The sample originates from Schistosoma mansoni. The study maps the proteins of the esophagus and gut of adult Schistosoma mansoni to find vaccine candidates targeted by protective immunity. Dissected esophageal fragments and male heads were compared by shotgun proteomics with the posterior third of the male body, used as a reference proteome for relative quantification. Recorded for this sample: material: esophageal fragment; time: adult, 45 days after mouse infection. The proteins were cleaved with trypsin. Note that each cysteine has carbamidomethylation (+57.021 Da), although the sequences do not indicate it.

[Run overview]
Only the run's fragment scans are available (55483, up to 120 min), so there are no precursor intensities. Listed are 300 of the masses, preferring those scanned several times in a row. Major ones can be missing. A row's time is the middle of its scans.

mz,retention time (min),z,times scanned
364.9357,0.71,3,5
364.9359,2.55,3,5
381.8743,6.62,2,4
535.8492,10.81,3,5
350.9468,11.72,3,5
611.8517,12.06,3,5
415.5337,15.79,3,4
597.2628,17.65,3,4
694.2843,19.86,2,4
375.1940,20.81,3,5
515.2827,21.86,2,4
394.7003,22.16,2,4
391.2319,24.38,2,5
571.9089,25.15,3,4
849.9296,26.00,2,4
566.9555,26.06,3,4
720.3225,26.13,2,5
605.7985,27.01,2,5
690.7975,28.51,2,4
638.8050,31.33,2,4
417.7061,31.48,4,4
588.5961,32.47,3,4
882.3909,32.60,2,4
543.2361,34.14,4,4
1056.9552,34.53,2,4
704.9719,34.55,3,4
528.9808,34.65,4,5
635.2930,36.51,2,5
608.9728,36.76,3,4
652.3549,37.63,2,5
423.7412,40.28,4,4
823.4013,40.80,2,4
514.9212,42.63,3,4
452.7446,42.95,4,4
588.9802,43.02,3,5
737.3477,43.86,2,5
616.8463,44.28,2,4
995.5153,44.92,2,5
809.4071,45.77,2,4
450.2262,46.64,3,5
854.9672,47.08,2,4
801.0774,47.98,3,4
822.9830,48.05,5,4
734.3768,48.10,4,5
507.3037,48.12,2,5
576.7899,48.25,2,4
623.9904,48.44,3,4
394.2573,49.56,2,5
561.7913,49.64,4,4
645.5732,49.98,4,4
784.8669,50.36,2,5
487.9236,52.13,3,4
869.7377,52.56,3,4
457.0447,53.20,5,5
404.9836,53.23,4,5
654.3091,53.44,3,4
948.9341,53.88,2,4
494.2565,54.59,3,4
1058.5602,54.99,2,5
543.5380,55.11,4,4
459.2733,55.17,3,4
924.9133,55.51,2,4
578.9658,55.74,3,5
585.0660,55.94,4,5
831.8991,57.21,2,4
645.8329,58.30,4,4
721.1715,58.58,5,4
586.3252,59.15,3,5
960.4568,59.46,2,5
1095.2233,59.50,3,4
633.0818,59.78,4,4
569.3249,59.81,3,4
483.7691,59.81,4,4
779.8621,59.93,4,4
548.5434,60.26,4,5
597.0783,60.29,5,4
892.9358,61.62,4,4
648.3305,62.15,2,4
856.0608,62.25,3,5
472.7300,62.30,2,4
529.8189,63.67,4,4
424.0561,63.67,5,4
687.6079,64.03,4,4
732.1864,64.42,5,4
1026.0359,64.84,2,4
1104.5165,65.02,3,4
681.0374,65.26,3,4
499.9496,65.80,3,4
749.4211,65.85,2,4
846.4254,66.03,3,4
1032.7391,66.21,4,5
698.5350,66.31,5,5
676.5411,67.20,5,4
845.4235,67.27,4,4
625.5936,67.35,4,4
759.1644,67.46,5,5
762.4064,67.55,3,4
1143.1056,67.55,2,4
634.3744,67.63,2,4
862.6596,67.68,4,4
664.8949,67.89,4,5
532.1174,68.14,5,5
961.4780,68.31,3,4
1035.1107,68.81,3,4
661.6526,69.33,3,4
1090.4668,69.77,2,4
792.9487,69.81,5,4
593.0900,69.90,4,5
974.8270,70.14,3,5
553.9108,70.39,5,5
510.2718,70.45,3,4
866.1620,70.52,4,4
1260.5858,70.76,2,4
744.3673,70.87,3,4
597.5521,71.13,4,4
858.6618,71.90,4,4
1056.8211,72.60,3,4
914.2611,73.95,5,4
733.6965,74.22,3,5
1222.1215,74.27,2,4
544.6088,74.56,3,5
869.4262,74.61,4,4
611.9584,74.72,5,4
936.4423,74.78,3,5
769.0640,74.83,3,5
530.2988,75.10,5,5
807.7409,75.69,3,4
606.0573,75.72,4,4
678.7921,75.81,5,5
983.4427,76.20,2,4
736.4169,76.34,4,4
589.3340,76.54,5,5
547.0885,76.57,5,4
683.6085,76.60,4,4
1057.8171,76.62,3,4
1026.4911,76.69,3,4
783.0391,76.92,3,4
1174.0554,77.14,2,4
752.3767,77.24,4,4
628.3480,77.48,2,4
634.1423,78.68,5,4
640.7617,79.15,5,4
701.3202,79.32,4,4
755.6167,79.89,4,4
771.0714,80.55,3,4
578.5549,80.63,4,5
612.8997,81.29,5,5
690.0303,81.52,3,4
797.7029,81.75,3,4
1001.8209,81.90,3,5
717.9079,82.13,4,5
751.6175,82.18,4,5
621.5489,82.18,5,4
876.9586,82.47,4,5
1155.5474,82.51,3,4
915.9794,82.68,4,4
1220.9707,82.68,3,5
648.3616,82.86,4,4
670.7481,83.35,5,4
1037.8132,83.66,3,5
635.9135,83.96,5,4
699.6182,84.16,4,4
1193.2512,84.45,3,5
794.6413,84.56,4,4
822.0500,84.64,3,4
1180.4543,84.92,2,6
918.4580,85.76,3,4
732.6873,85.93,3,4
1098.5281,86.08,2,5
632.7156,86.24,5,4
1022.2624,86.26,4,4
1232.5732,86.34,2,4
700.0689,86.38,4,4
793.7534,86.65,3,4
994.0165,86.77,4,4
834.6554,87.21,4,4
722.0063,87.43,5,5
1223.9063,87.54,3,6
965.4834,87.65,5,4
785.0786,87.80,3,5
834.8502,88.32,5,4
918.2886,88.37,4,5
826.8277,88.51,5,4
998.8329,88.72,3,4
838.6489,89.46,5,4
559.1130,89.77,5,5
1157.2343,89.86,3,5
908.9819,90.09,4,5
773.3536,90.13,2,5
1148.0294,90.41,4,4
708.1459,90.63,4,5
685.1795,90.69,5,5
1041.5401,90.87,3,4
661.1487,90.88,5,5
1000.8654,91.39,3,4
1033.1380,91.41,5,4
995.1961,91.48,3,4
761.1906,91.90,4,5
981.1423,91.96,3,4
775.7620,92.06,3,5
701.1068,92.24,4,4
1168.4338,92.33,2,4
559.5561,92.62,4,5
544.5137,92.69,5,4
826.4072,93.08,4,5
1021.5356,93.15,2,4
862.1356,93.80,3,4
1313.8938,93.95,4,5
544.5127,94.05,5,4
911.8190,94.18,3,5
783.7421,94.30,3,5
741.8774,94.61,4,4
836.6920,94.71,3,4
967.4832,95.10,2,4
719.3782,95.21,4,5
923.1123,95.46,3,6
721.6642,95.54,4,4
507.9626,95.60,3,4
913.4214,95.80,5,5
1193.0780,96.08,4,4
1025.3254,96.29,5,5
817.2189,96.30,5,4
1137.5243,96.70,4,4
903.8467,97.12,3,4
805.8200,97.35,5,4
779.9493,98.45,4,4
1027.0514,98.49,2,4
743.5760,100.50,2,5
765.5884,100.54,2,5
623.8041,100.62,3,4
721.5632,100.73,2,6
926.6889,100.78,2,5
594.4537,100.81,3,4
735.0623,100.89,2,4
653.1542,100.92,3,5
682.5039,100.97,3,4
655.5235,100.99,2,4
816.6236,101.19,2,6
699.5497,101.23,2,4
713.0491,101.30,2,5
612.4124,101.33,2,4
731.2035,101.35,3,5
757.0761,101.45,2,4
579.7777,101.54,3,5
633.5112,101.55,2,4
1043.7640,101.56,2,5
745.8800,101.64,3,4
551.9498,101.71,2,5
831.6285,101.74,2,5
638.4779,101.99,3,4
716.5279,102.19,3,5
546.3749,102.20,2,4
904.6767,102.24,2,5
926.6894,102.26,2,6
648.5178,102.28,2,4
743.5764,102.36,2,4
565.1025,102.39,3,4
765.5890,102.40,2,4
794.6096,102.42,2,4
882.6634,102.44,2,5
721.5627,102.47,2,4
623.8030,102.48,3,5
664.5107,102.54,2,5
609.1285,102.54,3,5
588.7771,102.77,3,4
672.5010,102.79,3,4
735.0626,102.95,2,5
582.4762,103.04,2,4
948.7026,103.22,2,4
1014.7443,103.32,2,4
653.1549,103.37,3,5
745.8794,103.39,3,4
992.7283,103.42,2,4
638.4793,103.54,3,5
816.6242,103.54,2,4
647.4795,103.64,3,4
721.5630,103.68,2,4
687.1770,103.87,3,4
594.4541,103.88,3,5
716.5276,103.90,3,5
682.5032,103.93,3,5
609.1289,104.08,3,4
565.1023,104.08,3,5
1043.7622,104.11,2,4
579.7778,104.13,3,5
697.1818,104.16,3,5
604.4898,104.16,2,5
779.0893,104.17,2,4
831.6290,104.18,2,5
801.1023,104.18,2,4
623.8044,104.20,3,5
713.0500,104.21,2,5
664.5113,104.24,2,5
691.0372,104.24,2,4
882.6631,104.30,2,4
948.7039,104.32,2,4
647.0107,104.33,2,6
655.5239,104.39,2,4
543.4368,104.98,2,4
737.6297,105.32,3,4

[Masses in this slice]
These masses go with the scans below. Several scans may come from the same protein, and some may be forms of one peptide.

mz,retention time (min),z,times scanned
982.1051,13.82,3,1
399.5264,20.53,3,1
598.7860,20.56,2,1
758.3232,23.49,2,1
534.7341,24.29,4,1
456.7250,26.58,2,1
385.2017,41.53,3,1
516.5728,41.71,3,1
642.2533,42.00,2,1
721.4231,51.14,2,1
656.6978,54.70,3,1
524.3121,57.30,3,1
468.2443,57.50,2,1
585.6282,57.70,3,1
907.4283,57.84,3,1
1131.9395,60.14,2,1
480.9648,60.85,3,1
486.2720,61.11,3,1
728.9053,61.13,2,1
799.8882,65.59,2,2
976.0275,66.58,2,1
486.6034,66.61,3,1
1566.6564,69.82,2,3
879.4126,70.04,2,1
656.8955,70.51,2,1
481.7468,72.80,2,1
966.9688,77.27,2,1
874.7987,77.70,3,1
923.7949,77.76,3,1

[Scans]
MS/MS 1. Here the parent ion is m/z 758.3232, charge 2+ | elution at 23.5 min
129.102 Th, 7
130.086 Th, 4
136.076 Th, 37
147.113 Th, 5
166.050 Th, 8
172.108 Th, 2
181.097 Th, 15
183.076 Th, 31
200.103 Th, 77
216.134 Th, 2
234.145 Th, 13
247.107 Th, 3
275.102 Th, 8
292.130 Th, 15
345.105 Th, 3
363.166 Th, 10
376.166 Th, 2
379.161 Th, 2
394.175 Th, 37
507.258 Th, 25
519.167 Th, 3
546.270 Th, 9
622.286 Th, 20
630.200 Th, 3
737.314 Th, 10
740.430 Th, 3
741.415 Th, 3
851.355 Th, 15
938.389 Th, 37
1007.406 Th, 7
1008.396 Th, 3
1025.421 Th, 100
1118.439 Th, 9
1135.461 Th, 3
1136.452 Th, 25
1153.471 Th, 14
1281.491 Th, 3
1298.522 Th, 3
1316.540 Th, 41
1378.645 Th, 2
Assigned peaks: [(147.113, "y1"), (234.145, "y2"), (394.175, "y3"), (507.258, "y4"), (622.286, "y5"), (737.314, "y6"), (851.355, "y7"), (938.389, "y8"), (1025.421, "y9"), (1153.471, "y10"), (1316.540, "y11"), (200.103, "b2"), (363.166, "b3"), (129.102, "y1-H2O"), (130.086, "y1-NH3"), (216.134, "y2-H2O"), (376.166, "y3-H2O"), (1007.406, "y9-H2O"), (1008.396, "y9-NH3"), (1135.461, "y10-H2O"), (1136.452, "y10-NH3"), (1298.522, "y11-H2O"), (183.076, "b2-NH3"), (172.108, "a2"), (292.130, "internal QY"), (345.105, "internal NDD"), (379.161, "internal YQS"), (136.076, "immonium Y")]
Leading candidate: AQYQSSNDDLCSK
Conf.: 0.99
Also possible: n/a
Source protein: Dolichyl-diphosphooligosaccharide--protein glycosyltransferase subunit 1 (A0A3Q0KK07)

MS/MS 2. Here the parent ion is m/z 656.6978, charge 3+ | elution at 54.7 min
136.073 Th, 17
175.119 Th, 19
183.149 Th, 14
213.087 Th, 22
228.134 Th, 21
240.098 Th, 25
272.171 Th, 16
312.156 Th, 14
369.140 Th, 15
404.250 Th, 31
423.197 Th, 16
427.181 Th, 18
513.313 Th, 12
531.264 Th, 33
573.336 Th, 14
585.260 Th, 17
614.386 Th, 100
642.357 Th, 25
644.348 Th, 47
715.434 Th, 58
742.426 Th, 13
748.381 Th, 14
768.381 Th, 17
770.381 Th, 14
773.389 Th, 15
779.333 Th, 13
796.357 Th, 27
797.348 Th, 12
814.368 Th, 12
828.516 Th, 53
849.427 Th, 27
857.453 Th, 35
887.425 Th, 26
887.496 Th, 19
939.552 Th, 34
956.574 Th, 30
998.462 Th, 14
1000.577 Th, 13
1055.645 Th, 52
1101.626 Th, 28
Assigned peaks: [(404.250, "y4"), (614.386, "y6"), (715.434, "y7"), (828.516, "y8"), (956.574, "y9"), (1055.645, "y10"), (585.260, "b5"), (814.368, "b7"), (939.552, "y9-NH3"), (240.098, "b2-NH3"), (369.140, "b3-NH3"), (796.357, "b7-H2O"), (797.348, "b7-NH3"), (228.134, "internal VQ")]
Leading candidate: QQEAQQTVVQLTPISGLK
Conf.: 0.90
Also possible: n/a
Source protein: Putative rab15, 13, 10, 1, 35, 5, and (A0A3Q0KM10)

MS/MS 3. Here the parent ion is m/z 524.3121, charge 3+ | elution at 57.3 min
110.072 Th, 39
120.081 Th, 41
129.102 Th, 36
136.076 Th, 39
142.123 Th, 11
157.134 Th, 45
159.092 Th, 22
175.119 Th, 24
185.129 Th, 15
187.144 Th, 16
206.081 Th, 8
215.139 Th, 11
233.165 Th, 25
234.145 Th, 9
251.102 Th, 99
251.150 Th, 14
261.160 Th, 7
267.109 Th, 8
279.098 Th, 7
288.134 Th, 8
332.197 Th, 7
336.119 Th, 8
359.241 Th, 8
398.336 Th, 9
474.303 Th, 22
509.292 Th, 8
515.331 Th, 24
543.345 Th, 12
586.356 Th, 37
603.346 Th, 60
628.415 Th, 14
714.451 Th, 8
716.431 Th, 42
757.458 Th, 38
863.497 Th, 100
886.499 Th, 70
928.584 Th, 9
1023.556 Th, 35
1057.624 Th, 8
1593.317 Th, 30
Assigned peaks: [(234.145, "y2"), (586.356, "y6"), (714.451, "y7"), (928.584, "y9"), (1057.624, "y10"), (215.139, "b2"), (129.102, "y1-H2O"), (187.144, "a2"), (159.092, "immonium W")]
Leading candidate: LTWLETLKPVGVSK
Conf.: 0.90
Also possible: n/a
Source protein: Large ribosomal subunit protein uL4m (A0A3Q0KKS1)
Probably mixed in: DYGVLHEELGVALR (3+), giving y1 175.119, b2 279.098, b3 336.119, y3 359.241, y5 515.331, y6 628.415, y7 757.458, y8 886.499, y9 1023.556

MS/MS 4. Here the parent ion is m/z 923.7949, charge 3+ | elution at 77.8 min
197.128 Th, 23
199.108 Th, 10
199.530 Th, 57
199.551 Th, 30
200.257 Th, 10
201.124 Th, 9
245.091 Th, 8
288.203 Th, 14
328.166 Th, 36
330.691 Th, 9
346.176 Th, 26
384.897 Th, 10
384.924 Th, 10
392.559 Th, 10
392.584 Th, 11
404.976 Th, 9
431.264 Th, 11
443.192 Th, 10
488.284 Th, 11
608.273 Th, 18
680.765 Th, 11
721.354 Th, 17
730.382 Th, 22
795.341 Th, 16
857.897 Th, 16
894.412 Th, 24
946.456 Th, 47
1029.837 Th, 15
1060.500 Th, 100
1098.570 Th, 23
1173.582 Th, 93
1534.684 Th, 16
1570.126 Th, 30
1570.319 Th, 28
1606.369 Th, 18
Assigned peaks: [(288.203, "y2"), (488.284, "y4"), (730.382, "y6"), (946.456, "y8"), (1060.500, "y9"), (1173.582, "y10"), (608.273, "b5"), (721.354, "b6"), (245.091, "b2-H2O"), (443.192, "b4-H2O"), (199.108, "internal PT"), (201.124, "internal LS"), (328.166, "internal PTF-H2O"), (346.176, "internal PTF")]
Leading candidate: FDPTFIPGYSTGLSIINSEQNAELR
Conf.: 0.90
Also possible: n/a
Source protein: Pre-mRNA-splicing factor SYF2 (G4VCS4)

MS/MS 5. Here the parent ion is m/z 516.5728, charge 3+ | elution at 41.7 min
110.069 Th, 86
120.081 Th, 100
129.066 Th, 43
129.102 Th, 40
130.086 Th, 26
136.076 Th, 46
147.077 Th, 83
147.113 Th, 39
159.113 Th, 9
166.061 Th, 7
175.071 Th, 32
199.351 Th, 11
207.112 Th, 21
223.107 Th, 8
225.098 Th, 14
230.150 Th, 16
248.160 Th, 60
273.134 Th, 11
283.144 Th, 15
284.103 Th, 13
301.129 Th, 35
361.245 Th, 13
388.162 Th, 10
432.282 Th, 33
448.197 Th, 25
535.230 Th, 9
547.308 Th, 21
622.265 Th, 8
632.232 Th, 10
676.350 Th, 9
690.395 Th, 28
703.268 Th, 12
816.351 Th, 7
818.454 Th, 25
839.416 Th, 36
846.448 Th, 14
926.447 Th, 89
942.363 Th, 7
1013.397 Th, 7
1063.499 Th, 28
Assigned peaks: [(147.113, "y1"), (248.160, "y2"), (361.245, "y3"), (432.282, "y4"), (547.308, "y5"), (676.350, "y6"), (839.416, "y7"), (926.447, "y8"), (1063.499, "y9"), (175.071, "b2"), (622.265, "b5"), (129.102, "y1-H2O"), (130.086, "y1-NH3"), (230.150, "y2-H2O"), (147.077, "a2"), (225.098, "internal HS"), (273.134, "internal YH-CO"), (301.129, "internal YH"), (388.162, "internal YHS"), (448.197, "internal FYH"), (535.230, "internal SFYH"), (110.069, "immonium H"), (120.081, "immonium F"), (136.076, "immonium Y")]
Leading candidate: SSFYHSYEDALTK
Conf.: 0.99
Also possible: n/a
Source protein: Dolichyl-diphosphooligosaccharide--protein glycosyltransferase subunit 1 (A0A3Q0KK07)

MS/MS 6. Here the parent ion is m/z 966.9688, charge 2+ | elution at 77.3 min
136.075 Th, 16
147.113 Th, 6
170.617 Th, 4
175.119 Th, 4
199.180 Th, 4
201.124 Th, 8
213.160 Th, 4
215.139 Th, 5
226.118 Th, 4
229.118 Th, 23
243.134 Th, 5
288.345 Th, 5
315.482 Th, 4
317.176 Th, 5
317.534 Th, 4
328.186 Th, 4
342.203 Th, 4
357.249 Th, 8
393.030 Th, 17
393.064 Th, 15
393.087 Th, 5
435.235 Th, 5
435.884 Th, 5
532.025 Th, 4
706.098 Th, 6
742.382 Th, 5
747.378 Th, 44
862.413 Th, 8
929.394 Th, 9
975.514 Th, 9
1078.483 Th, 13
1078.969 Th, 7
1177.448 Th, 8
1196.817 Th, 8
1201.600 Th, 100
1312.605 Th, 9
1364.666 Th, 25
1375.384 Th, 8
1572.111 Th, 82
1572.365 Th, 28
Assigned peaks: none
Leading candidate: no confident match

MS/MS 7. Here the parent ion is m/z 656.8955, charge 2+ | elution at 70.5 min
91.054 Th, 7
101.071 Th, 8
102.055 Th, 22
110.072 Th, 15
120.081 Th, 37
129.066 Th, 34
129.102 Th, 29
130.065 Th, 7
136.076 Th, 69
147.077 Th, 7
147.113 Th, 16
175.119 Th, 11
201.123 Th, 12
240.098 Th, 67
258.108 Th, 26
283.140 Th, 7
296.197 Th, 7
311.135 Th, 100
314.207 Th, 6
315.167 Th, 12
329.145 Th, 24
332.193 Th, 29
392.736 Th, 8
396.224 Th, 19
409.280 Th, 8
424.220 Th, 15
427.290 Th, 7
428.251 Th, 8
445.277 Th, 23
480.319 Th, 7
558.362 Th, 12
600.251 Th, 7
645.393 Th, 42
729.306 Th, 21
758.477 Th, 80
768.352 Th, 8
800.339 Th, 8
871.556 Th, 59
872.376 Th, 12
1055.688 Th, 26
Assigned peaks: [(147.113, "y1"), (332.193, "y3"), (445.277, "y4"), (558.362, "y5"), (645.393, "y6"), (758.477, "y7"), (871.556, "y8"), (1055.688, "y10"), (258.108, "b2"), (329.145, "b3"), (129.102, "y1-H2O"), (201.123, "y2-NH3"), (315.167, "y3-NH3"), (428.251, "y4-NH3"), (240.098, "b2-H2O"), (311.135, "b3-H2O"), (424.220, "b4-H2O"), (102.055, "a1"), (296.197, "internal ILS-H2O"), (314.207, "internal ILS"), (427.290, "internal LILS"), (101.071, "immonium Q")]
Leading candidate: EQALILSLLNAK
Conf.: 0.99
Also possible: n/a
Source protein: Sh3 domain-binding glutamic acid-rich-like protein (G4VTS1)

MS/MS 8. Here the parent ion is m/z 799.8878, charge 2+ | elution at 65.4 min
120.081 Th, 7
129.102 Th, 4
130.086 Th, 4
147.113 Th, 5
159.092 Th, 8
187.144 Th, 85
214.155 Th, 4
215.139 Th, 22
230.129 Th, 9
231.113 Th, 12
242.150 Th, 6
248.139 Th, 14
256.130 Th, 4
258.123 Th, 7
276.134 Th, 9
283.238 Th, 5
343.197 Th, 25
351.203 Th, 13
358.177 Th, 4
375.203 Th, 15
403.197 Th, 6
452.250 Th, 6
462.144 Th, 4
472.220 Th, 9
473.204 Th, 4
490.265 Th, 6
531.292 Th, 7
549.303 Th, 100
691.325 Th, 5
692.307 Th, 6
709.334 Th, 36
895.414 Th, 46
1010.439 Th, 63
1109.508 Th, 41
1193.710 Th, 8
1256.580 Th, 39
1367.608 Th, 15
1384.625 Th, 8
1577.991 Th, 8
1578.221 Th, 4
Assigned peaks: [(147.113, "y1"), (351.203, "y3"), (452.250, "y4"), (549.303, "y5"), (709.334, "y6"), (895.414, "y7"), (1010.439, "y8"), (1109.508, "y9"), (1256.580, "y10"), (1384.625, "y11"), (215.139, "b2"), (343.197, "b3"), (490.265, "b4"), (129.102, "y1-H2O"), (130.086, "y1-NH3"), (531.292, "y5-H2O"), (691.325, "y6-H2O"), (692.307, "y6-NH3"), (1367.608, "y11-NH3"), (187.144, "a2"), (214.155, "internal IQ-CO"), (242.150, "internal IQ"), (248.139, "internal QF-CO"), (256.130, "internal PTG"), (276.134, "internal QF"), (375.203, "internal QFV"), (403.197, "internal PTGF"), (462.144, "internal DWC"), (120.081, "immonium F"), (159.092, "immonium W")]
Leading candidate: TIQFVDWCPTGFK
Conf.: 0.99
Also possible: n/a
Source protein: Tubulin alpha chain (sat1, Q26595)

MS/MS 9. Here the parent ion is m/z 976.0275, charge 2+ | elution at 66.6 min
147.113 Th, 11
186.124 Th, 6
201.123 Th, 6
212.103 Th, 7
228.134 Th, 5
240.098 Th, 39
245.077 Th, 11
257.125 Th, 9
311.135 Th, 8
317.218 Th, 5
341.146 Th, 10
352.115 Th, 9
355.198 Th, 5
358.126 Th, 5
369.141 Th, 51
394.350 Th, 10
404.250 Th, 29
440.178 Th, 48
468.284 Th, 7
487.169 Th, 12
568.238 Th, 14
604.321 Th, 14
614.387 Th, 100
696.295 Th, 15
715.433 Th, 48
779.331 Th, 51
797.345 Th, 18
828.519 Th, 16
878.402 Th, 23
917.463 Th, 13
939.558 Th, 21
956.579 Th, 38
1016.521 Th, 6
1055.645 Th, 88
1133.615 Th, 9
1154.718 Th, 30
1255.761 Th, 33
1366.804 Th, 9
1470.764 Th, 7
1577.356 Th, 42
Relative to scan 2, the neutral mass is about 17.03 Da lighter. The peaks in common include that scan's y4, y6, y7, y8, y9 and y10. Moved by the same mass: scan 2's b5 to 568.238, b7 to 797.345.
Assigned peaks: [(147.113, "y1"), (317.218, "y3"), (404.250, "y4"), (614.387, "y6"), (715.433, "y7"), (828.519, "y8"), (956.579, "y9"), (1055.645, "y10"), (1154.718, "y11"), (1255.761, "y12"), (240.098, "b2"), (369.141, "b3"), (440.178, "b4"), (568.238, "b5"), (696.295, "b6"), (797.345, "b7"), (939.558, "y9-NH3"), (1366.804, "y13-NH3"), (352.115, "b3-NH3"), (779.331, "b7-H2O"), (878.402, "b8-H2O"), (212.103, "a2"), (341.146, "a3"), (201.123, "internal TV"), (228.134, "internal VQ"), (257.125, "internal QQ"), (355.198, "internal PISG"), (468.284, "internal PISGL")]
Leading candidate: (pyro)-QQEAQQTVVQLTPISGLK
Conf.: 0.99
Also possible: n/a
Source protein: Putative rab15, 13, 10, 1, 35, 5, and (A0A3Q0KM10)

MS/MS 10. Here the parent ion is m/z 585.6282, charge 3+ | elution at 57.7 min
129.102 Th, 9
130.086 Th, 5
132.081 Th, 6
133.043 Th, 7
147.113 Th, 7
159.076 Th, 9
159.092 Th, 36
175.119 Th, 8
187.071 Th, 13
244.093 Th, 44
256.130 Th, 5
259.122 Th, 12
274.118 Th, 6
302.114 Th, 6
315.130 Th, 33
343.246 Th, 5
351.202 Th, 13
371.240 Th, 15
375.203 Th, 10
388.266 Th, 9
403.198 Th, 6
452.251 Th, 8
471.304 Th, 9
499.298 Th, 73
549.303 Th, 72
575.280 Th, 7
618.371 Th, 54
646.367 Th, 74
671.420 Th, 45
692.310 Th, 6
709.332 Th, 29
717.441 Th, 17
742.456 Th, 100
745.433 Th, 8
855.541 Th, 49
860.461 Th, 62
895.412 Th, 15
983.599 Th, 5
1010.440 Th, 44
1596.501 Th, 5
Compared with scan 8, the neutral mass is about 156.10 Da heavier. Shared peaks include that scan's y1, y3, y4, y5, y6, y7 and y8. Moved by the same mass: scan 8's b2 to 371.240 (b3 here), b3 to 499.298 (b4 here), b4 to 646.367 (b5 here).
Assigned peaks: [(147.113, "y1"), (351.202, "y3"), (452.251, "y4"), (549.303, "y5"), (709.332, "y6"), (895.412, "y7"), (1010.440, "y8"), (371.240, "b3"), (499.298, "b4"), (646.367, "b5"), (745.433, "b6"), (860.461, "b7"), (129.102, "y1-H2O"), (130.086, "y1-NH3"), (692.310, "y6-NH3"), (343.246, "a3"), (471.304, "a4"), (618.371, "a5"), (717.441, "a6"), (159.076, "internal TG"), (256.130, "internal PTG"), (274.118, "internal DW-CO"), (302.114, "internal DW"), (375.203, "internal QFV"), (403.198, "internal PTGF"), (133.043, "immonium C(cam)"), (159.092, "immonium W")]
Leading candidate: RTIQFVDWCPTGFK
Conf.: 0.99
Also possible: n/a
Source protein: Tubulin alpha chain (sat1, Q26595)

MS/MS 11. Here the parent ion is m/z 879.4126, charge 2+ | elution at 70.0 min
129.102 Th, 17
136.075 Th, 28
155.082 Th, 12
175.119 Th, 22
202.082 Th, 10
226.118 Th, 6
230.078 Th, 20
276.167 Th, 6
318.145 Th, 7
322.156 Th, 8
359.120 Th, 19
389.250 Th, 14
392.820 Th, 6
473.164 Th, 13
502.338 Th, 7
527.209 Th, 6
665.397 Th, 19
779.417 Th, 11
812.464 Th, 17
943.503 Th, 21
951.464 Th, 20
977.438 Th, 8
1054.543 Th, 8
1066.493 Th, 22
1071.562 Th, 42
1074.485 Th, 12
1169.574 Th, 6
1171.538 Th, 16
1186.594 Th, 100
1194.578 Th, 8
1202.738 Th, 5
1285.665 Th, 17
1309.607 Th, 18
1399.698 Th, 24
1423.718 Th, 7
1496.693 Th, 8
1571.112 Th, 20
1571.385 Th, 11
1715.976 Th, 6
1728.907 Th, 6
Assigned peaks: [(175.119, "y1"), (276.167, "y2"), (389.250, "y3"), (502.338, "y4"), (665.397, "y5"), (812.464, "y6"), (943.503, "y7"), (1071.562, "y8"), (1186.594, "y9"), (1285.665, "y10"), (1399.698, "y11"), (230.078, "b2"), (359.120, "b3"), (473.164, "b4"), (1054.543, "y8-NH3"), (1169.574, "y9-NH3"), (202.082, "a2"), (136.075, "immonium Y")]
Leading candidate: NDENVDQMFYIITR
Conf.: 0.99
Also possible: n/a
Source protein: Putative rab15, 13, 10, 1, 35, 5, and (A0A3Q0KM10)

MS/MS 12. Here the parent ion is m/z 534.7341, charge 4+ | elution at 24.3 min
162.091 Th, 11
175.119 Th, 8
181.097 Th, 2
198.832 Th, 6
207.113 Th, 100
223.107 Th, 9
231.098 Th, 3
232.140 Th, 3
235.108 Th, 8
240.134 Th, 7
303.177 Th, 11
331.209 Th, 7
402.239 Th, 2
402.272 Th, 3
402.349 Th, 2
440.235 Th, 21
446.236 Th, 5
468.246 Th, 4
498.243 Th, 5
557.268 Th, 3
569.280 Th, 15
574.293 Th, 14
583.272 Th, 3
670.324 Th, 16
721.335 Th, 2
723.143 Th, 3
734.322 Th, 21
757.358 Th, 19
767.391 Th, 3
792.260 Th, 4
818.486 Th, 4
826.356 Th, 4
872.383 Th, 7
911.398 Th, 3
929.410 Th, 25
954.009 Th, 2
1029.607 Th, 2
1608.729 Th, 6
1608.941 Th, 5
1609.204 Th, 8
Assigned peaks: [(175.119, "y1"), (303.177, "y2"), (440.235, "y3"), (569.280, "y4"), (670.324, "y5"), (757.358, "y6"), (872.383, "y7"), (929.410, "y8"), (235.108, "b2"), (911.398, "y8-H2O"), (207.113, "a2"), (231.098, "internal TE")]
Leading candidate: SFEEKVDENEGDSTEHQR
Conf.: 0.99
Also possible: n/a
Source protein: Sh3 domain-binding glutamic acid-rich-like protein (G4VTS1)
Probably mixed in: GDYCQDVGR (2+), giving y2 232.140, y3 331.209, y4 446.236, y5 574.293, y6 734.322

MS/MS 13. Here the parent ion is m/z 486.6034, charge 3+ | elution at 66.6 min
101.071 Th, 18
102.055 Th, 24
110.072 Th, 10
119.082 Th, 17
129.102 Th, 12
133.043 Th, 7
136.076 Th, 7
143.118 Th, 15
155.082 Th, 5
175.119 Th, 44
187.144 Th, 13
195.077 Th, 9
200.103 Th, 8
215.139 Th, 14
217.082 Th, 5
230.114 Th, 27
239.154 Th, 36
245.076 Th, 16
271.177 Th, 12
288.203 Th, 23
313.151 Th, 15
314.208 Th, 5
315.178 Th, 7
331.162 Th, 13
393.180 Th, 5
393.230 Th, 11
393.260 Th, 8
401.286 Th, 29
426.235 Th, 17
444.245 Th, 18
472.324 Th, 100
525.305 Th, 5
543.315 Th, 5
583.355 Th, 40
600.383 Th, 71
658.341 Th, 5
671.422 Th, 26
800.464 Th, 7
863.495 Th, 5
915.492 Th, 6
Assigned peaks: [(175.119, "y1"), (288.203, "y2"), (401.286, "y3"), (472.324, "y4"), (600.383, "y5"), (671.422, "y6"), (800.464, "y7"), (915.492, "y8"), (230.114, "b2"), (331.162, "b3"), (444.245, "b4"), (543.315, "b5"), (658.341, "b6"), (271.177, "y2-NH3"), (583.355, "y5-NH3"), (313.151, "b3-H2O"), (426.235, "b4-H2O"), (525.305, "b5-H2O"), (187.144, "internal TL-CO"), (200.103, "internal AQ"), (215.139, "internal TL"), (217.082, "internal DE-CO"), (245.076, "internal DE"), (314.208, "internal TLV"), (101.071, "immonium Q"), (102.055, "immonium E")]
Leading candidate: TQTLVDEAQALLR
Conf.: 0.99
Also possible: n/a
Source protein: Dolichyl-diphosphooligosaccharide--protein glycosyltransferase subunit 1 (A0A3Q0KK07)

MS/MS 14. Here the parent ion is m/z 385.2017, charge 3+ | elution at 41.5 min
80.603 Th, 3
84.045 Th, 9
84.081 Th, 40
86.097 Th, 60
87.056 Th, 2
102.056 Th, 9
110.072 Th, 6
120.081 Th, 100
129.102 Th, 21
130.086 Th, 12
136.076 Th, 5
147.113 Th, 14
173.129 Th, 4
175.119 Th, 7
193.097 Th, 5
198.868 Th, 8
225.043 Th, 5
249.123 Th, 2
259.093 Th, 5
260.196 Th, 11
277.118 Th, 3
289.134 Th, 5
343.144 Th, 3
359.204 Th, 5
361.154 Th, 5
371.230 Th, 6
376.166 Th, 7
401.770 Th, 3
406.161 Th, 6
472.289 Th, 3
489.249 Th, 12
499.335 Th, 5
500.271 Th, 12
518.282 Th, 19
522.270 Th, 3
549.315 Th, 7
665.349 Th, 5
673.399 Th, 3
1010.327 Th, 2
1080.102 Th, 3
Assigned peaks: [(147.113, "y1"), (260.196, "y2"), (518.282, "y4"), (665.349, "y5"), (289.134, "b2"), (376.166, "b3"), (489.249, "b4"), (129.102, "y1-H2O"), (130.086, "y1-NH3"), (371.230, "y3-H2O"), (500.271, "y4-H2O"), (249.123, "internal FE-CO"), (259.093, "internal EE"), (277.118, "internal FE"), (343.144, "internal CSL-H2O"), (361.154, "internal CSL"), (406.161, "internal FEE"), (84.045, "immonium E-H2O"), (84.081, "immonium K-NH3"), (86.097, "immonium L/I"), (102.056, "immonium E"), (120.081, "immonium F")]
Leading candidate: KCSLFEELK
Conf.: 0.99
Also possible: n/a
Source protein: Sh3 domain-binding glutamic acid-rich-like protein (G4VTS1)

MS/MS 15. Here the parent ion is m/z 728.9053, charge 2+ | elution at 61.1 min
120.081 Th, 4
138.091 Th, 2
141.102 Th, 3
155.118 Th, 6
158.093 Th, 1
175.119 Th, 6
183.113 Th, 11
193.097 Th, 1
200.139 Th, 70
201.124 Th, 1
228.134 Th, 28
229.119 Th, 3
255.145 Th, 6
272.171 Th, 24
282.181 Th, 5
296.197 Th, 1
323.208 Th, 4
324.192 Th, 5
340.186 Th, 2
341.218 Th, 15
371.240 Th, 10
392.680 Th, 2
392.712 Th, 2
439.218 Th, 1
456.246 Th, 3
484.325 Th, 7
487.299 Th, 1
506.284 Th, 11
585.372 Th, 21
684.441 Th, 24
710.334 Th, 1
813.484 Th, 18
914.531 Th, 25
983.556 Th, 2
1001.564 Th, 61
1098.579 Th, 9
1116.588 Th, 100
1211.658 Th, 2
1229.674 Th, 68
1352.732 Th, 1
Assigned peaks: [(175.119, "y1"), (272.171, "y2"), (371.240, "y3"), (484.325, "y4"), (585.372, "y5"), (684.441, "y6"), (813.484, "y7"), (914.531, "y8"), (1001.564, "y9"), (1116.588, "y10"), (1229.674, "y11"), (228.134, "b2"), (341.218, "b3"), (456.246, "b4"), (158.093, "y1-NH3"), (255.145, "y2-NH3"), (983.556, "y9-H2O"), (1098.579, "y10-H2O"), (1211.658, "y11-H2O"), (323.208, "b3-H2O"), (324.192, "b3-NH3"), (439.218, "b4-NH3"), (200.139, "a2"), (183.113, "internal VT-H2O"), (201.124, "internal VT"), (229.119, "internal LD")]
Leading candidate: NLLDSTEVTLVPR
Conf.: 0.99
Also possible: n/a
Source protein: Dolichyl-diphosphooligosaccharide--protein glycosyltransferase subunit 1 (A0A3Q0KK07)

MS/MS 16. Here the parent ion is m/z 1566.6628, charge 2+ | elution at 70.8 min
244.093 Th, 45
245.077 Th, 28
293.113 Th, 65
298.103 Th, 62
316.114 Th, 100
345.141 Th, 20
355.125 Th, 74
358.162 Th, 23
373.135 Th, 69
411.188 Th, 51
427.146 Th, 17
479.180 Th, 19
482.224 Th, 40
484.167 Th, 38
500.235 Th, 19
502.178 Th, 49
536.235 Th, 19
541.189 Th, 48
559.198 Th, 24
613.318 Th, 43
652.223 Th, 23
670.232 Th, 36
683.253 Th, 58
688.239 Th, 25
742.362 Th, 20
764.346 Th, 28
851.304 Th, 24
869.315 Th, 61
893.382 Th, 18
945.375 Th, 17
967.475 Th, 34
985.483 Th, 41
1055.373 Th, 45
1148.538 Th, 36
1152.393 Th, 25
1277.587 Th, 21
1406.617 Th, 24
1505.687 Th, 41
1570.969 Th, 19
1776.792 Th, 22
Assigned peaks: [(683.253, "y6"), (869.315, "y8"), (1055.373, "y10"), (245.077, "b2"), (358.162, "b3"), (500.235, "b5"), (613.318, "b6"), (742.362, "b7"), (985.483, "b9"), (1148.538, "b10"), (1277.587, "b11"), (1406.617, "b12"), (1505.687, "b13"), (1776.792, "b16"), (293.113, "y2-H2O"), (479.180, "y4-H2O"), (851.304, "y8-H2O"), (1152.393, "y11-H2O"), (411.188, "b4-H2O"), (482.224, "b5-H2O"), (967.475, "b9-H2O"), (244.093, "internal GEG"), (298.103, "internal EGE-H2O"), (316.114, "internal EGE"), (373.135, "internal GEGE"), (536.235, "internal EKDY")]
Leading candidate: EDLAALEKDYEEVGVDSVDGEGEGEGEEY
Conf.: 0.99
Also possible: n/a
Source protein: Tubulin alpha chain (sat1, Q26595)

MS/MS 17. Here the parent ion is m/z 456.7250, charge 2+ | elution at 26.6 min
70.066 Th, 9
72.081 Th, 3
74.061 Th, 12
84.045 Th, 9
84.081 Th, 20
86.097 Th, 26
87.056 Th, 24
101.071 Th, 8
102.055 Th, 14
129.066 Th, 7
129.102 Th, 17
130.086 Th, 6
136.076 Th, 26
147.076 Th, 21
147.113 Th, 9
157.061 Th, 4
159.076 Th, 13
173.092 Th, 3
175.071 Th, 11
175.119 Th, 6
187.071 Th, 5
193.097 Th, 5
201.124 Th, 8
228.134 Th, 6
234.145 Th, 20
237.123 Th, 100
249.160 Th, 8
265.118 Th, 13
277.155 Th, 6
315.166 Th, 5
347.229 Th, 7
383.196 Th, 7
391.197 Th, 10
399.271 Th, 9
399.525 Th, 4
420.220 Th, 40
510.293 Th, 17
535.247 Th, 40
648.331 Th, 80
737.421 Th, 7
Assigned peaks: [(175.119, "y1"), (420.220, "y4"), (535.247, "y5"), (648.331, "y6"), (265.118, "b2"), (74.061, "a1"), (237.123, "a2"), (249.160, "internal YL-CO"), (277.155, "internal YL"), (86.097, "immonium L/I"), (136.076, "immonium Y")]
Leading candidate: TYLDTSGR
Conf.: 0.99
Also possible: n/a
Source protein: Dolichyl-diphosphooligosaccharide--protein glycosyltransferase subunit 1 (A0A3Q0KK07)

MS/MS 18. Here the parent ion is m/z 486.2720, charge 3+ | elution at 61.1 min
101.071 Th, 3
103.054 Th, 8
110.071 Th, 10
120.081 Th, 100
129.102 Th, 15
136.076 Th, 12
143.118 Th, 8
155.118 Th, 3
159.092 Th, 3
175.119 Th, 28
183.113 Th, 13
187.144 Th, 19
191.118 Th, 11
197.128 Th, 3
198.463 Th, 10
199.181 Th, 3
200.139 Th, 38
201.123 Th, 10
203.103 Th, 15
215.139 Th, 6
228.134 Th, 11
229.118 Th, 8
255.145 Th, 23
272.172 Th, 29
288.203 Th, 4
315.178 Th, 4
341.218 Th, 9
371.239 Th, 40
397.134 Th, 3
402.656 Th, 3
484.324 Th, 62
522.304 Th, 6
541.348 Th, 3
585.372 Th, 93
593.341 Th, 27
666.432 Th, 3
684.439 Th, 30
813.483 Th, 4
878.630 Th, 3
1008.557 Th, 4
The same neutral mass as scan 15, in a different charge state and at about the same time. The peaks in common include scan 15's b3, y1, y2, y3, y4, y5, y6 and y7.
Assigned peaks: [(175.119, "y1"), (272.172, "y2"), (371.239, "y3"), (484.324, "y4"), (585.372, "y5"), (684.439, "y6"), (813.483, "y7"), (228.134, "b2"), (341.218, "b3"), (255.145, "y2-NH3"), (666.432, "y6-H2O"), (200.139, "a2"), (183.113, "internal VT-H2O"), (187.144, "internal TL-CO"), (197.128, "internal VP"), (201.123, "internal VT"), (215.139, "internal TL"), (229.118, "internal LD")]
Leading candidate: NLLDSTEVTLVPR
Conf.: 0.99
Also possible: n/a
Source protein: Dolichyl-diphosphooligosaccharide--protein glycosyltransferase subunit 1 (A0A3Q0KK07)

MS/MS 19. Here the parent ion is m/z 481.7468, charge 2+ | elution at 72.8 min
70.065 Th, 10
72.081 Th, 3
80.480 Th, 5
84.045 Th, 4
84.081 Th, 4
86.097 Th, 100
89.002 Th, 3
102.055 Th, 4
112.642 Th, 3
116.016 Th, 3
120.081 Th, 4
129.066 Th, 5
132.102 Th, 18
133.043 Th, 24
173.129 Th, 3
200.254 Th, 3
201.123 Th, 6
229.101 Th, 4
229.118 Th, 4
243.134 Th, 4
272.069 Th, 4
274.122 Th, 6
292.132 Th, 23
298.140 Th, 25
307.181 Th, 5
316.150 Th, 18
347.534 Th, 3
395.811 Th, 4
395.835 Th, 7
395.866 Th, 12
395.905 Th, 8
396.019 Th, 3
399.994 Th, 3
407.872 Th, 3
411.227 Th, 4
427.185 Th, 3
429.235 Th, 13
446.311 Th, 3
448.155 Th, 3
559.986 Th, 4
Assigned peaks: [(132.102, "y1"), (292.132, "y2"), (229.118, "b2"), (316.150, "b3"), (429.235, "b4"), (274.122, "y2-H2O"), (298.140, "b3-H2O"), (411.227, "b4-H2O"), (201.123, "a2"), (243.134, "internal LE"), (84.045, "immonium E-H2O"), (86.097, "immonium L/I"), (102.055, "immonium E"), (133.043, "immonium C(cam)")]
Leading candidate: IDSILECL
Conf.: 0.99
Also possible: n/a
Source protein: Dolichyl-diphosphooligosaccharide--protein glycosyltransferase subunit 1 (A0A3Q0KK07)

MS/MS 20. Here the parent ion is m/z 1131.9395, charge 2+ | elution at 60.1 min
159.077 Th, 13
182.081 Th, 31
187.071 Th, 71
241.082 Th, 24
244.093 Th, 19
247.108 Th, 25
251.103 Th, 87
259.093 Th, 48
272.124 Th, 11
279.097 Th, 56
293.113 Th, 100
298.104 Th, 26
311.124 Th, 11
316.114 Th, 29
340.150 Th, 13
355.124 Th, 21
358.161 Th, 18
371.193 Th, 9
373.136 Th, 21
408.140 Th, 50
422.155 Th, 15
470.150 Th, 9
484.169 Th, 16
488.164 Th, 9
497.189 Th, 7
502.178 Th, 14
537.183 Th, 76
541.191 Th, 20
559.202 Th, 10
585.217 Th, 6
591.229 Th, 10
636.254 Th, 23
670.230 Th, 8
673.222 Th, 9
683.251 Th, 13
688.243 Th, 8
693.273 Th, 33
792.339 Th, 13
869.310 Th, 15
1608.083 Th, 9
Compared with scan 16, this peptide measures about 869.45 Da lighter. The peaks in common include that scan's y6 and y8. Moved by the same mass: that scan's b10 to 279.097 (b2 here), b11 to 408.140 (b3 here), b12 to 537.183 (b4 here), b13 to 636.254 (b5 here).
Assigned peaks: [(182.081, "y1"), (311.124, "y2"), (497.189, "y4"), (683.251, "y6"), (869.310, "y8"), (279.097, "b2"), (408.140, "b3"), (537.183, "b4"), (636.254, "b5"), (693.273, "b6"), (792.339, "b7"), (293.113, "y2-H2O"), (422.155, "y3-H2O"), (251.103, "a2"), (159.077, "internal GE-CO"), (187.071, "internal GE"), (241.082, "internal EE-H2O"), (244.093, "internal GEG"), (259.093, "internal EE"), (272.124, "internal GVD"), (298.104, "internal EGE-H2O"), (316.114, "internal EGE"), (340.150, "internal EEV-H2O"), (358.161, "internal EEV"), (371.193, "internal VGVD"), (373.136, "internal GEGE")]
Leading candidate: DYEEVGVDSVDGEGEGEGEEY
Conf.: 0.99
Also possible: n/a
Source protein: Tubulin alpha chain (sat1, Q26595)

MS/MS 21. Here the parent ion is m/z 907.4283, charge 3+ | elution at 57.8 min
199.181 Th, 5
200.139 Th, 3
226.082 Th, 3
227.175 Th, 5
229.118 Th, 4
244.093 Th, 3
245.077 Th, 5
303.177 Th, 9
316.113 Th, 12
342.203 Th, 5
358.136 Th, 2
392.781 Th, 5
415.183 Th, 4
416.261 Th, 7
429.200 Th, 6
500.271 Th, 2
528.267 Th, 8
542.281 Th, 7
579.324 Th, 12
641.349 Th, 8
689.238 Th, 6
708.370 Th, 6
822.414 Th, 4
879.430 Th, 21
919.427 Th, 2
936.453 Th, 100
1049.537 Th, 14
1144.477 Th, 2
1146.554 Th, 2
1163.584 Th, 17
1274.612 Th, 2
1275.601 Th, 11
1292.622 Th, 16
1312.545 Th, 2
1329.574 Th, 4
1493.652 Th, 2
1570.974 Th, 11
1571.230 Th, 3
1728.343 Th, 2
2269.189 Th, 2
Assigned peaks: [(303.177, "y2"), (416.261, "y3"), (579.324, "y4"), (708.370, "y5"), (822.414, "y6"), (879.430, "y7"), (936.453, "y8"), (1049.537, "y9"), (1163.584, "y10"), (1292.622, "y11"), (227.175, "b2"), (342.203, "b3"), (542.281, "b5"), (641.349, "b6"), (1329.574, "b12"), (919.427, "y8-NH3"), (1146.554, "y10-NH3"), (1274.612, "y11-H2O"), (1275.601, "y11-NH3"), (1312.545, "b12-NH3"), (199.181, "a2"), (226.082, "internal EN-H2O"), (229.118, "internal LD"), (244.093, "internal EN"), (245.077, "internal DE"), (316.113, "internal DEA"), (358.136, "internal QND"), (415.183, "internal DEAV"), (429.200, "internal LDEA")]
Leading candidate: LLDEAVSDEQNDVENLGGNEYIQR
Conf.: 0.99
Also possible: n/a
Source protein: NADH dehydrogenase [ubiquinone] 1 alpha subcomplex assembly factor 4 (A0AA82MWB6)

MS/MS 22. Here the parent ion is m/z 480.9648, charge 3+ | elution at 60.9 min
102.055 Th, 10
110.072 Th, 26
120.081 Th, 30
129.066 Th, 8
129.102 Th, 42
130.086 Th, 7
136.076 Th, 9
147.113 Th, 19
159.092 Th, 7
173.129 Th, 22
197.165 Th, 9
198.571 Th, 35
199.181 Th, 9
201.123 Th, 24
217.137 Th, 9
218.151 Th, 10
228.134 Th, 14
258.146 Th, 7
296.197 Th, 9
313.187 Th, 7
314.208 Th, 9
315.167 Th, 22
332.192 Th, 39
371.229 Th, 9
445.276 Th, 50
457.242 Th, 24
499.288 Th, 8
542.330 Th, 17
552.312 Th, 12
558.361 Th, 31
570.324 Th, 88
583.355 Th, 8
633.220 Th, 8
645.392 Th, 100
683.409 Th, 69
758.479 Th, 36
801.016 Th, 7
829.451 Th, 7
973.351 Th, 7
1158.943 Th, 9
Against scan 7, the neutral mass is about 128.10 Da heavier. Shared peaks include that scan's y1, y3, y4, y5, y6 and y7. Moved by the same mass: that scan's b3 to 457.242 (b4 here).
Assigned peaks: [(147.113, "y1"), (218.151, "y2"), (332.192, "y3"), (445.276, "y4"), (558.361, "y5"), (645.392, "y6"), (758.479, "y7"), (258.146, "b2"), (457.242, "b4"), (570.324, "b5"), (683.409, "b6"), (129.102, "y1-H2O"), (130.086, "y1-NH3"), (201.123, "y2-NH3"), (315.167, "y3-NH3"), (371.229, "y7-NH3++"), (552.312, "b5-H2O"), (542.330, "a5"), (228.134, "internal LN"), (296.197, "internal ILS-H2O"), (313.187, "internal QAL"), (314.208, "internal ILS"), (102.055, "immonium E")]
Leading candidate: KEQALILSLLNAK
Conf.: 0.99
Also possible: n/a
Source protein: Sh3 domain-binding glutamic acid-rich-like protein (G4VTS1)

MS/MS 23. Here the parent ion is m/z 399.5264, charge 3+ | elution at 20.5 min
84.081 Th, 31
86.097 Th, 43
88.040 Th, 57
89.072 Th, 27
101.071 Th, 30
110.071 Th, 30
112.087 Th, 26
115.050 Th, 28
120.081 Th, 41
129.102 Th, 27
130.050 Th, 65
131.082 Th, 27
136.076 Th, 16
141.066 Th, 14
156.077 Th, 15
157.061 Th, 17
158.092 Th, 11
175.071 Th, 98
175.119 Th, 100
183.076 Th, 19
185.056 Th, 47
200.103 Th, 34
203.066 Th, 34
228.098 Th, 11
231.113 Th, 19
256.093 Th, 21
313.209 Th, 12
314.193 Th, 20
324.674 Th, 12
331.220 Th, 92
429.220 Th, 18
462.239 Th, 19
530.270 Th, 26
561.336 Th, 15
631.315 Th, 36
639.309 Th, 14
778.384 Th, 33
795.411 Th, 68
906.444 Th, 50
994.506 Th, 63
Assigned peaks: [(175.119, "y1"), (331.220, "y2"), (324.674, "y5++"), (795.411, "y6"), (462.239, "y7++"), (994.506, "y8"), (203.066, "b2"), (158.092, "y1-NH3"), (313.209, "y2-H2O"), (314.193, "y2-NH3"), (429.220, "y3-NH3"), (530.270, "y4-NH3"), (631.315, "y5-NH3"), (778.384, "y6-NH3"), (906.444, "y7-NH3"), (185.056, "b2-H2O"), (256.093, "b3-H2O"), (88.040, "a1"), (175.071, "a2"), (200.103, "internal AQ"), (101.071, "immonium Q"), (112.087, "immonium R-NH3"), (120.081, "immonium F")]
Leading candidate: DSAQFTTDRR
Conf.: 0.99
Also possible: n/a
Source protein: Dolichyl-diphosphooligosaccharide--protein glycosyltransferase subunit 1 (A0A3Q0KK07)

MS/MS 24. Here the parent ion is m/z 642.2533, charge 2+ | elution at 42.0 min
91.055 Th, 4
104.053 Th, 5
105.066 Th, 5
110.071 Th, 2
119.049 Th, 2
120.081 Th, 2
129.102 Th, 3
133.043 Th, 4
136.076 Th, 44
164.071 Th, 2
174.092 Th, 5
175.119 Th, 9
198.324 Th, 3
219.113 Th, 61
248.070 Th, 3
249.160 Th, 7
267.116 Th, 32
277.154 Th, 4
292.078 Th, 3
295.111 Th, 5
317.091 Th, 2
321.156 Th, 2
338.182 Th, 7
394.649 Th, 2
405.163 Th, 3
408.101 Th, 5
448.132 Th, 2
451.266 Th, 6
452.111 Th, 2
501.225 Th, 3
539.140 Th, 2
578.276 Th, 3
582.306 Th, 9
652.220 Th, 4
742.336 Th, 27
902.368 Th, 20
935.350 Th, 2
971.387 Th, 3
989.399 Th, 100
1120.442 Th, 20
Assigned peaks: [(175.119, "y1"), (338.182, "y2"), (451.266, "y3"), (582.306, "y4"), (742.336, "y5"), (902.368, "y6"), (989.399, "y7"), (1120.442, "y8"), (295.111, "b2"), (321.156, "y2-NH3"), (971.387, "y7-H2O"), (267.116, "a2"), (248.070, "internal SC"), (249.160, "internal LY-CO"), (277.154, "internal LY"), (292.078, "internal CM"), (405.163, "internal CML"), (408.101, "internal SCC"), (452.111, "internal CCM"), (539.140, "internal MSCC"), (104.053, "immonium M"), (133.043, "immonium C(cam)"), (136.076, "immonium Y")]
Leading candidate: YMSCCMLYR
Conf.: 0.99
Also possible: n/a
Source protein: a variant or close relative of Tubulin alpha chain (sat1, Q26595)

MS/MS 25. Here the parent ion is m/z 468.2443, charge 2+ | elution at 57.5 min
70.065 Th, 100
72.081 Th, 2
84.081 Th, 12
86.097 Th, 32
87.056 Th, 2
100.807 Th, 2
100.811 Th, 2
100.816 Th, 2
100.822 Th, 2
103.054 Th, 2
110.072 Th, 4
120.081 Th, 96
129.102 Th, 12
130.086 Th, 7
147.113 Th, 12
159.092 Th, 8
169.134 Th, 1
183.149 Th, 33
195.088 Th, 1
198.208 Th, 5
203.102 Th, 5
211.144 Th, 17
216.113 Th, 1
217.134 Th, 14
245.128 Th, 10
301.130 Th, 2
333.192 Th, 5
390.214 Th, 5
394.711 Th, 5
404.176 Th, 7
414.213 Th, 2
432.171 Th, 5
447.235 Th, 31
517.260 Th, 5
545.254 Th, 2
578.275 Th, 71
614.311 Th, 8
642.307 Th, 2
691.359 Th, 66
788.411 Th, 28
Assigned peaks: [(147.113, "y1"), (333.192, "y2"), (390.214, "y3"), (447.235, "y4"), (578.275, "y5"), (691.359, "y6"), (788.411, "y7"), (394.711, "y7++"), (245.128, "b2"), (129.102, "y1-H2O"), (130.086, "y1-NH3"), (217.134, "a2"), (183.149, "internal PL-CO"), (211.144, "internal PL"), (301.130, "internal GGW"), (432.171, "internal MGGW"), (642.307, "internal PLMGGW"), (70.065, "immonium P"), (84.081, "immonium K-NH3"), (86.097, "immonium L/I"), (120.081, "immonium F"), (159.092, "immonium W")]
Leading candidate: FPLMGGWK
Conf.: 0.99
Also possible: n/a
Source protein: Dolichyl-diphosphooligosaccharide--protein glycosyltransferase subunit 1 (A0A3Q0KK07)

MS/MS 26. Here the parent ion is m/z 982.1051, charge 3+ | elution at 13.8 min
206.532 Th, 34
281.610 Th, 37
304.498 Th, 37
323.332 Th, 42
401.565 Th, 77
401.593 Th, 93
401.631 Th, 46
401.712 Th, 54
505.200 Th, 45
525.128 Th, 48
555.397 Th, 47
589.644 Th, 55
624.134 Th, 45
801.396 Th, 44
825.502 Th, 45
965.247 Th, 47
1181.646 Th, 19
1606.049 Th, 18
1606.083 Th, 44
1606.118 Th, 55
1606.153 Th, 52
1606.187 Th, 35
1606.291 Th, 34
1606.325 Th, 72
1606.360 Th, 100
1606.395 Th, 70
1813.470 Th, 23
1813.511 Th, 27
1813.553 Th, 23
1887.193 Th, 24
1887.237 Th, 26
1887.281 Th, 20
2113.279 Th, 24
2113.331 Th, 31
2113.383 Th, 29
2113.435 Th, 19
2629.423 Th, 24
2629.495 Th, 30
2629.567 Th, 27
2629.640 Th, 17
Assigned peaks: none
Leading candidate: none found

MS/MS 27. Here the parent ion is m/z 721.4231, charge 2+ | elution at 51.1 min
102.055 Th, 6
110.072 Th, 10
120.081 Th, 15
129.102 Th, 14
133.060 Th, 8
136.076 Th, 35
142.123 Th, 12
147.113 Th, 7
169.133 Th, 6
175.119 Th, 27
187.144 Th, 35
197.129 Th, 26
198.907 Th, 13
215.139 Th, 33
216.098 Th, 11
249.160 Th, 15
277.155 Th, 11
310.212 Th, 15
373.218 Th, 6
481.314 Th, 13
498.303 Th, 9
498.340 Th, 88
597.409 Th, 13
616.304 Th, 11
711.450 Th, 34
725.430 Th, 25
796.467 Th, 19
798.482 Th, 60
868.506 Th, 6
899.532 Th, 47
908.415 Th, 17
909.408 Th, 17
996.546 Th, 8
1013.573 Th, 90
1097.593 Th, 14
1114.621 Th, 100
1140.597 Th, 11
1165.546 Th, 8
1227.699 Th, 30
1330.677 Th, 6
Assigned peaks: [(175.119, "y1"), (498.340, "y4"), (597.409, "y5"), (711.450, "y6"), (798.482, "y7"), (899.532, "y8"), (1013.573, "y9"), (1114.621, "y10"), (1227.699, "y11"), (215.139, "b2"), (481.314, "y4-NH3"), (996.546, "y9-NH3"), (1097.593, "y10-NH3"), (197.129, "b2-H2O"), (310.212, "b3-H2O"), (187.144, "a2"), (216.098, "internal TN")]
Leading candidate: LTLTNTSNVPIIR
Conf.: 0.99
Also possible: n/a
Source protein: MAP kinase-activating death domain protein (A0A5K4F2Q6)

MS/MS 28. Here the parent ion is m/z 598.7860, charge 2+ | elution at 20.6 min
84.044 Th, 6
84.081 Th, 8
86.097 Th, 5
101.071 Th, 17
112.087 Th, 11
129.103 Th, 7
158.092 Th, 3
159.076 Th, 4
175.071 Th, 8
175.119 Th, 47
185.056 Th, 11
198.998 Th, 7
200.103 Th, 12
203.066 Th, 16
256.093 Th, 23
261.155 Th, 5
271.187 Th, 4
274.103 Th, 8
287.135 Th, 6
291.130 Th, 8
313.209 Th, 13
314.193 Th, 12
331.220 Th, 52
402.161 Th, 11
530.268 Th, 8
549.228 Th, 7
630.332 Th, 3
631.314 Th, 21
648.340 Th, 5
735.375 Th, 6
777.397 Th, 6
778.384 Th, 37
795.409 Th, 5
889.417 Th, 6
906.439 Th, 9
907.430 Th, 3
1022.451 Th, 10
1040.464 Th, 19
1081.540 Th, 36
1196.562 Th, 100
The same neutral mass as scan 23, in a different charge state and at about the same time. Shared peaks include that scan's b2, y1, y2 and y6.
Assigned peaks: [(175.119, "y1"), (331.220, "y2"), (648.340, "y5"), (795.409, "y6"), (1081.540, "y9"), (203.066, "b2"), (274.103, "b3"), (402.161, "b4"), (549.228, "b5"), (1022.451, "b9"), (158.092, "y1-NH3"), (313.209, "y2-H2O"), (314.193, "y2-NH3"), (530.268, "y4-NH3"), (630.332, "y5-H2O"), (631.314, "y5-NH3"), (777.397, "y6-H2O"), (778.384, "y6-NH3"), (906.439, "y7-NH3"), (185.056, "b2-H2O"), (256.093, "b3-H2O"), (175.071, "a2"), (1196.562, "precursor"), (159.076, "internal SA"), (200.103, "internal AQ"), (287.135, "internal SAQ"), (84.044, "immonium Q-NH3"), (101.071, "immonium Q"), (112.087, "immonium R-NH3")]
Leading candidate: DSAQFTTDRR
Conf.: 0.99
Also possible: n/a
Source protein: Dolichyl-diphosphooligosaccharide--protein glycosyltransferase subunit 1 (A0A3Q0KK07)

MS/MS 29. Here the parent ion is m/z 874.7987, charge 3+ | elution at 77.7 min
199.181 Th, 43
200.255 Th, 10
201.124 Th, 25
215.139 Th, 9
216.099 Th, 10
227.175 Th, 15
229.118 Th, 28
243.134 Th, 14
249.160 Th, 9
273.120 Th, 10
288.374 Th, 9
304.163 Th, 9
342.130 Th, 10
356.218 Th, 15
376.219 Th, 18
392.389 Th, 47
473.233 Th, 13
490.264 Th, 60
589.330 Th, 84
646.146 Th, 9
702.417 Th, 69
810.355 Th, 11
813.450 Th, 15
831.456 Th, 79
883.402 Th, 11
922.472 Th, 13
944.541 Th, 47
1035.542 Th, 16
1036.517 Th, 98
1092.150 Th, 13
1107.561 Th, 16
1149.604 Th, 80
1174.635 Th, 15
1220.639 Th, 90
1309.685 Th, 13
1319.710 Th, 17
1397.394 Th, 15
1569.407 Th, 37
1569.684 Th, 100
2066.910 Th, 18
Assigned peaks: [(376.219, "y4"), (490.264, "y5"), (589.330, "y6"), (702.417, "y7"), (831.456, "y8"), (944.541, "y9"), (1174.635, "y11"), (227.175, "b2"), (356.218, "b3"), (922.472, "b8"), (1036.517, "b9"), (1149.604, "b10"), (1220.639, "b11"), (1319.710, "b12"), (201.124, "y2-NH3"), (473.233, "y5-NH3"), (813.450, "y8-H2O"), (199.181, "a2"), (215.139, "internal TL"), (216.099, "internal NT"), (229.118, "internal EV"), (243.134, "internal IE"), (273.120, "internal NTG")]
Leading candidate: LIEVSHWGNIAVEETLEIVNTGAK
Conf.: 0.99
Also possible: n/a
Source protein: Dolichyl-diphosphooligosaccharide--protein glycosyltransferase subunit 1 (A0A3Q0KK07)

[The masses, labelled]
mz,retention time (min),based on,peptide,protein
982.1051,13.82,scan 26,no label,-
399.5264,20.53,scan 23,DSAQFTTDRR,Dolichyl-diphosphooligosaccharide--protein glycosyltransferase subunit 1 (A0A3Q0KK07)
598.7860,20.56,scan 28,DSAQFTTDRR,Dolichyl-diphosphooligosaccharide--protein glycosyltransferase subunit 1 (A0A3Q0KK07)
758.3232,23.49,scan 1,AQYQSSNDDLCSK,Dolichyl-diphosphooligosaccharide--protein glycosyltransferase subunit 1 (A0A3Q0KK07)
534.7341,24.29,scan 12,SFEEKVDENEGDSTEHQR,Sh3 domain-binding glutamic acid-rich-like protein (G4VTS1)
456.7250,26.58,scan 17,TYLDTSGR,Dolichyl-diphosphooligosaccharide--protein glycosyltransferase subunit 1 (A0A3Q0KK07)
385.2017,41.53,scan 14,KCSLFEELK,Sh3 domain-binding glutamic acid-rich-like protein (G4VTS1)
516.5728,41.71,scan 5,SSFYHSYEDALTK,Dolichyl-diphosphooligosaccharide--protein glycosyltransferase subunit 1 (A0A3Q0KK07)
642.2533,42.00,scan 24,YMSCCMLYR,a variant or close relative of sat1
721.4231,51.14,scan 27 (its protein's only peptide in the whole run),LTLTNTSNVPIIR,MAP kinase-activating death domain protein (A0A5K4F2Q6) (rests on one peptide)
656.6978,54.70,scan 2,QQEAQQTVVQLTPISGLK,"Putative rab15, 13, 10, 1, 35, 5, and (A0A3Q0KM10)"
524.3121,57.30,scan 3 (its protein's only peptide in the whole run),LTWLETLKPVGVSK,Large ribosomal subunit protein uL4m (A0A3Q0KKS1) (rests on one peptide)
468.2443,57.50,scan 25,FPLMGGWK,Dolichyl-diphosphooligosaccharide--protein glycosyltransferase subunit 1 (A0A3Q0KK07)
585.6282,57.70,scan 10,RTIQFVDWCPTGFK,sat1
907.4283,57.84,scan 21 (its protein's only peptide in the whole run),LLDEAVSDEQNDVENLGGNEYIQR,NADH dehydrogenase [ubiquinone] 1 alpha subcomplex assembly factor 4 (A0AA82MWB6) (rests on one peptide)
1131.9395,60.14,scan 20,DYEEVGVDSVDGEGEGEGEEY,sat1
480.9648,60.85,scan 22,KEQALILSLLNAK,Sh3 domain-binding glutamic acid-rich-like protein (G4VTS1)
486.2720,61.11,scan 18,NLLDSTEVTLVPR,Dolichyl-diphosphooligosaccharide--protein glycosyltransferase subunit 1 (A0A3Q0KK07)
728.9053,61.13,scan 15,NLLDSTEVTLVPR,Dolichyl-diphosphooligosaccharide--protein glycosyltransferase subunit 1 (A0A3Q0KK07)
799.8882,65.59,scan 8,TIQFVDWCPTGFK,sat1
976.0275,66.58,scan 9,(pyro)-QQEAQQTVVQLTPISGLK,"Putative rab15, 13, 10, 1, 35, 5, and (A0A3Q0KM10)"
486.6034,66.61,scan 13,TQTLVDEAQALLR,Dolichyl-diphosphooligosaccharide--protein glycosyltransferase subunit 1 (A0A3Q0KK07)
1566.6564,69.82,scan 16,EDLAALEKDYEEVGVDSVDGEGEGEGEEY,sat1
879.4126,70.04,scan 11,NDENVDQMFYIITR,"Putative rab15, 13, 10, 1, 35, 5, and (A0A3Q0KM10)"
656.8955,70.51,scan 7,EQALILSLLNAK,Sh3 domain-binding glutamic acid-rich-like protein (G4VTS1)
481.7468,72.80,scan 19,IDSILECL,Dolichyl-diphosphooligosaccharide--protein glycosyltransferase subunit 1 (A0A3Q0KK07)
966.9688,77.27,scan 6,no label,-
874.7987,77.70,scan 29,LIEVSHWGNIAVEETLEIVNTGAK,Dolichyl-diphosphooligosaccharide--protein glycosyltransferase subunit 1 (A0A3Q0KK07)
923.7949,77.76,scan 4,FDPTFIPGYSTGLSIINSEQNAELR,Pre-mRNA-splicing factor SYF2 (G4VCS4)

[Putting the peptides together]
- Scans 1, 5, 13, 15, 17, 18, 19, 23, 25, 28 and 29: 9 peptides of Dolichyl-diphosphooligosaccharide--protein glycosyltransferase subunit 1 (A0A3Q0KK07). These scans cover residues 205-228, 278-298, 370-377, 446-458, 461-473, 479-488, 551-563 and 571-578 of its 578 residues.
- Scans 2, 9 and 11: 2 peptides of Putative rab15, 13, 10, 1, 35, 5, and (A0A3Q0KM10). These scans cover residues 161-174 and 187-204 of its 214 residues.
- Scans 7, 12, 14 and 22: 4 peptides of Sh3 domain-binding glutamic acid-rich-like protein (G4VTS1). These scans cover residues 18-30, 48-56 and 162-179 of its 335 residues.
- Scans 8, 10, 16, 20 and 24: 5 peptides of Tubulin alpha chain (sat1, Q26595) or of its close relatives.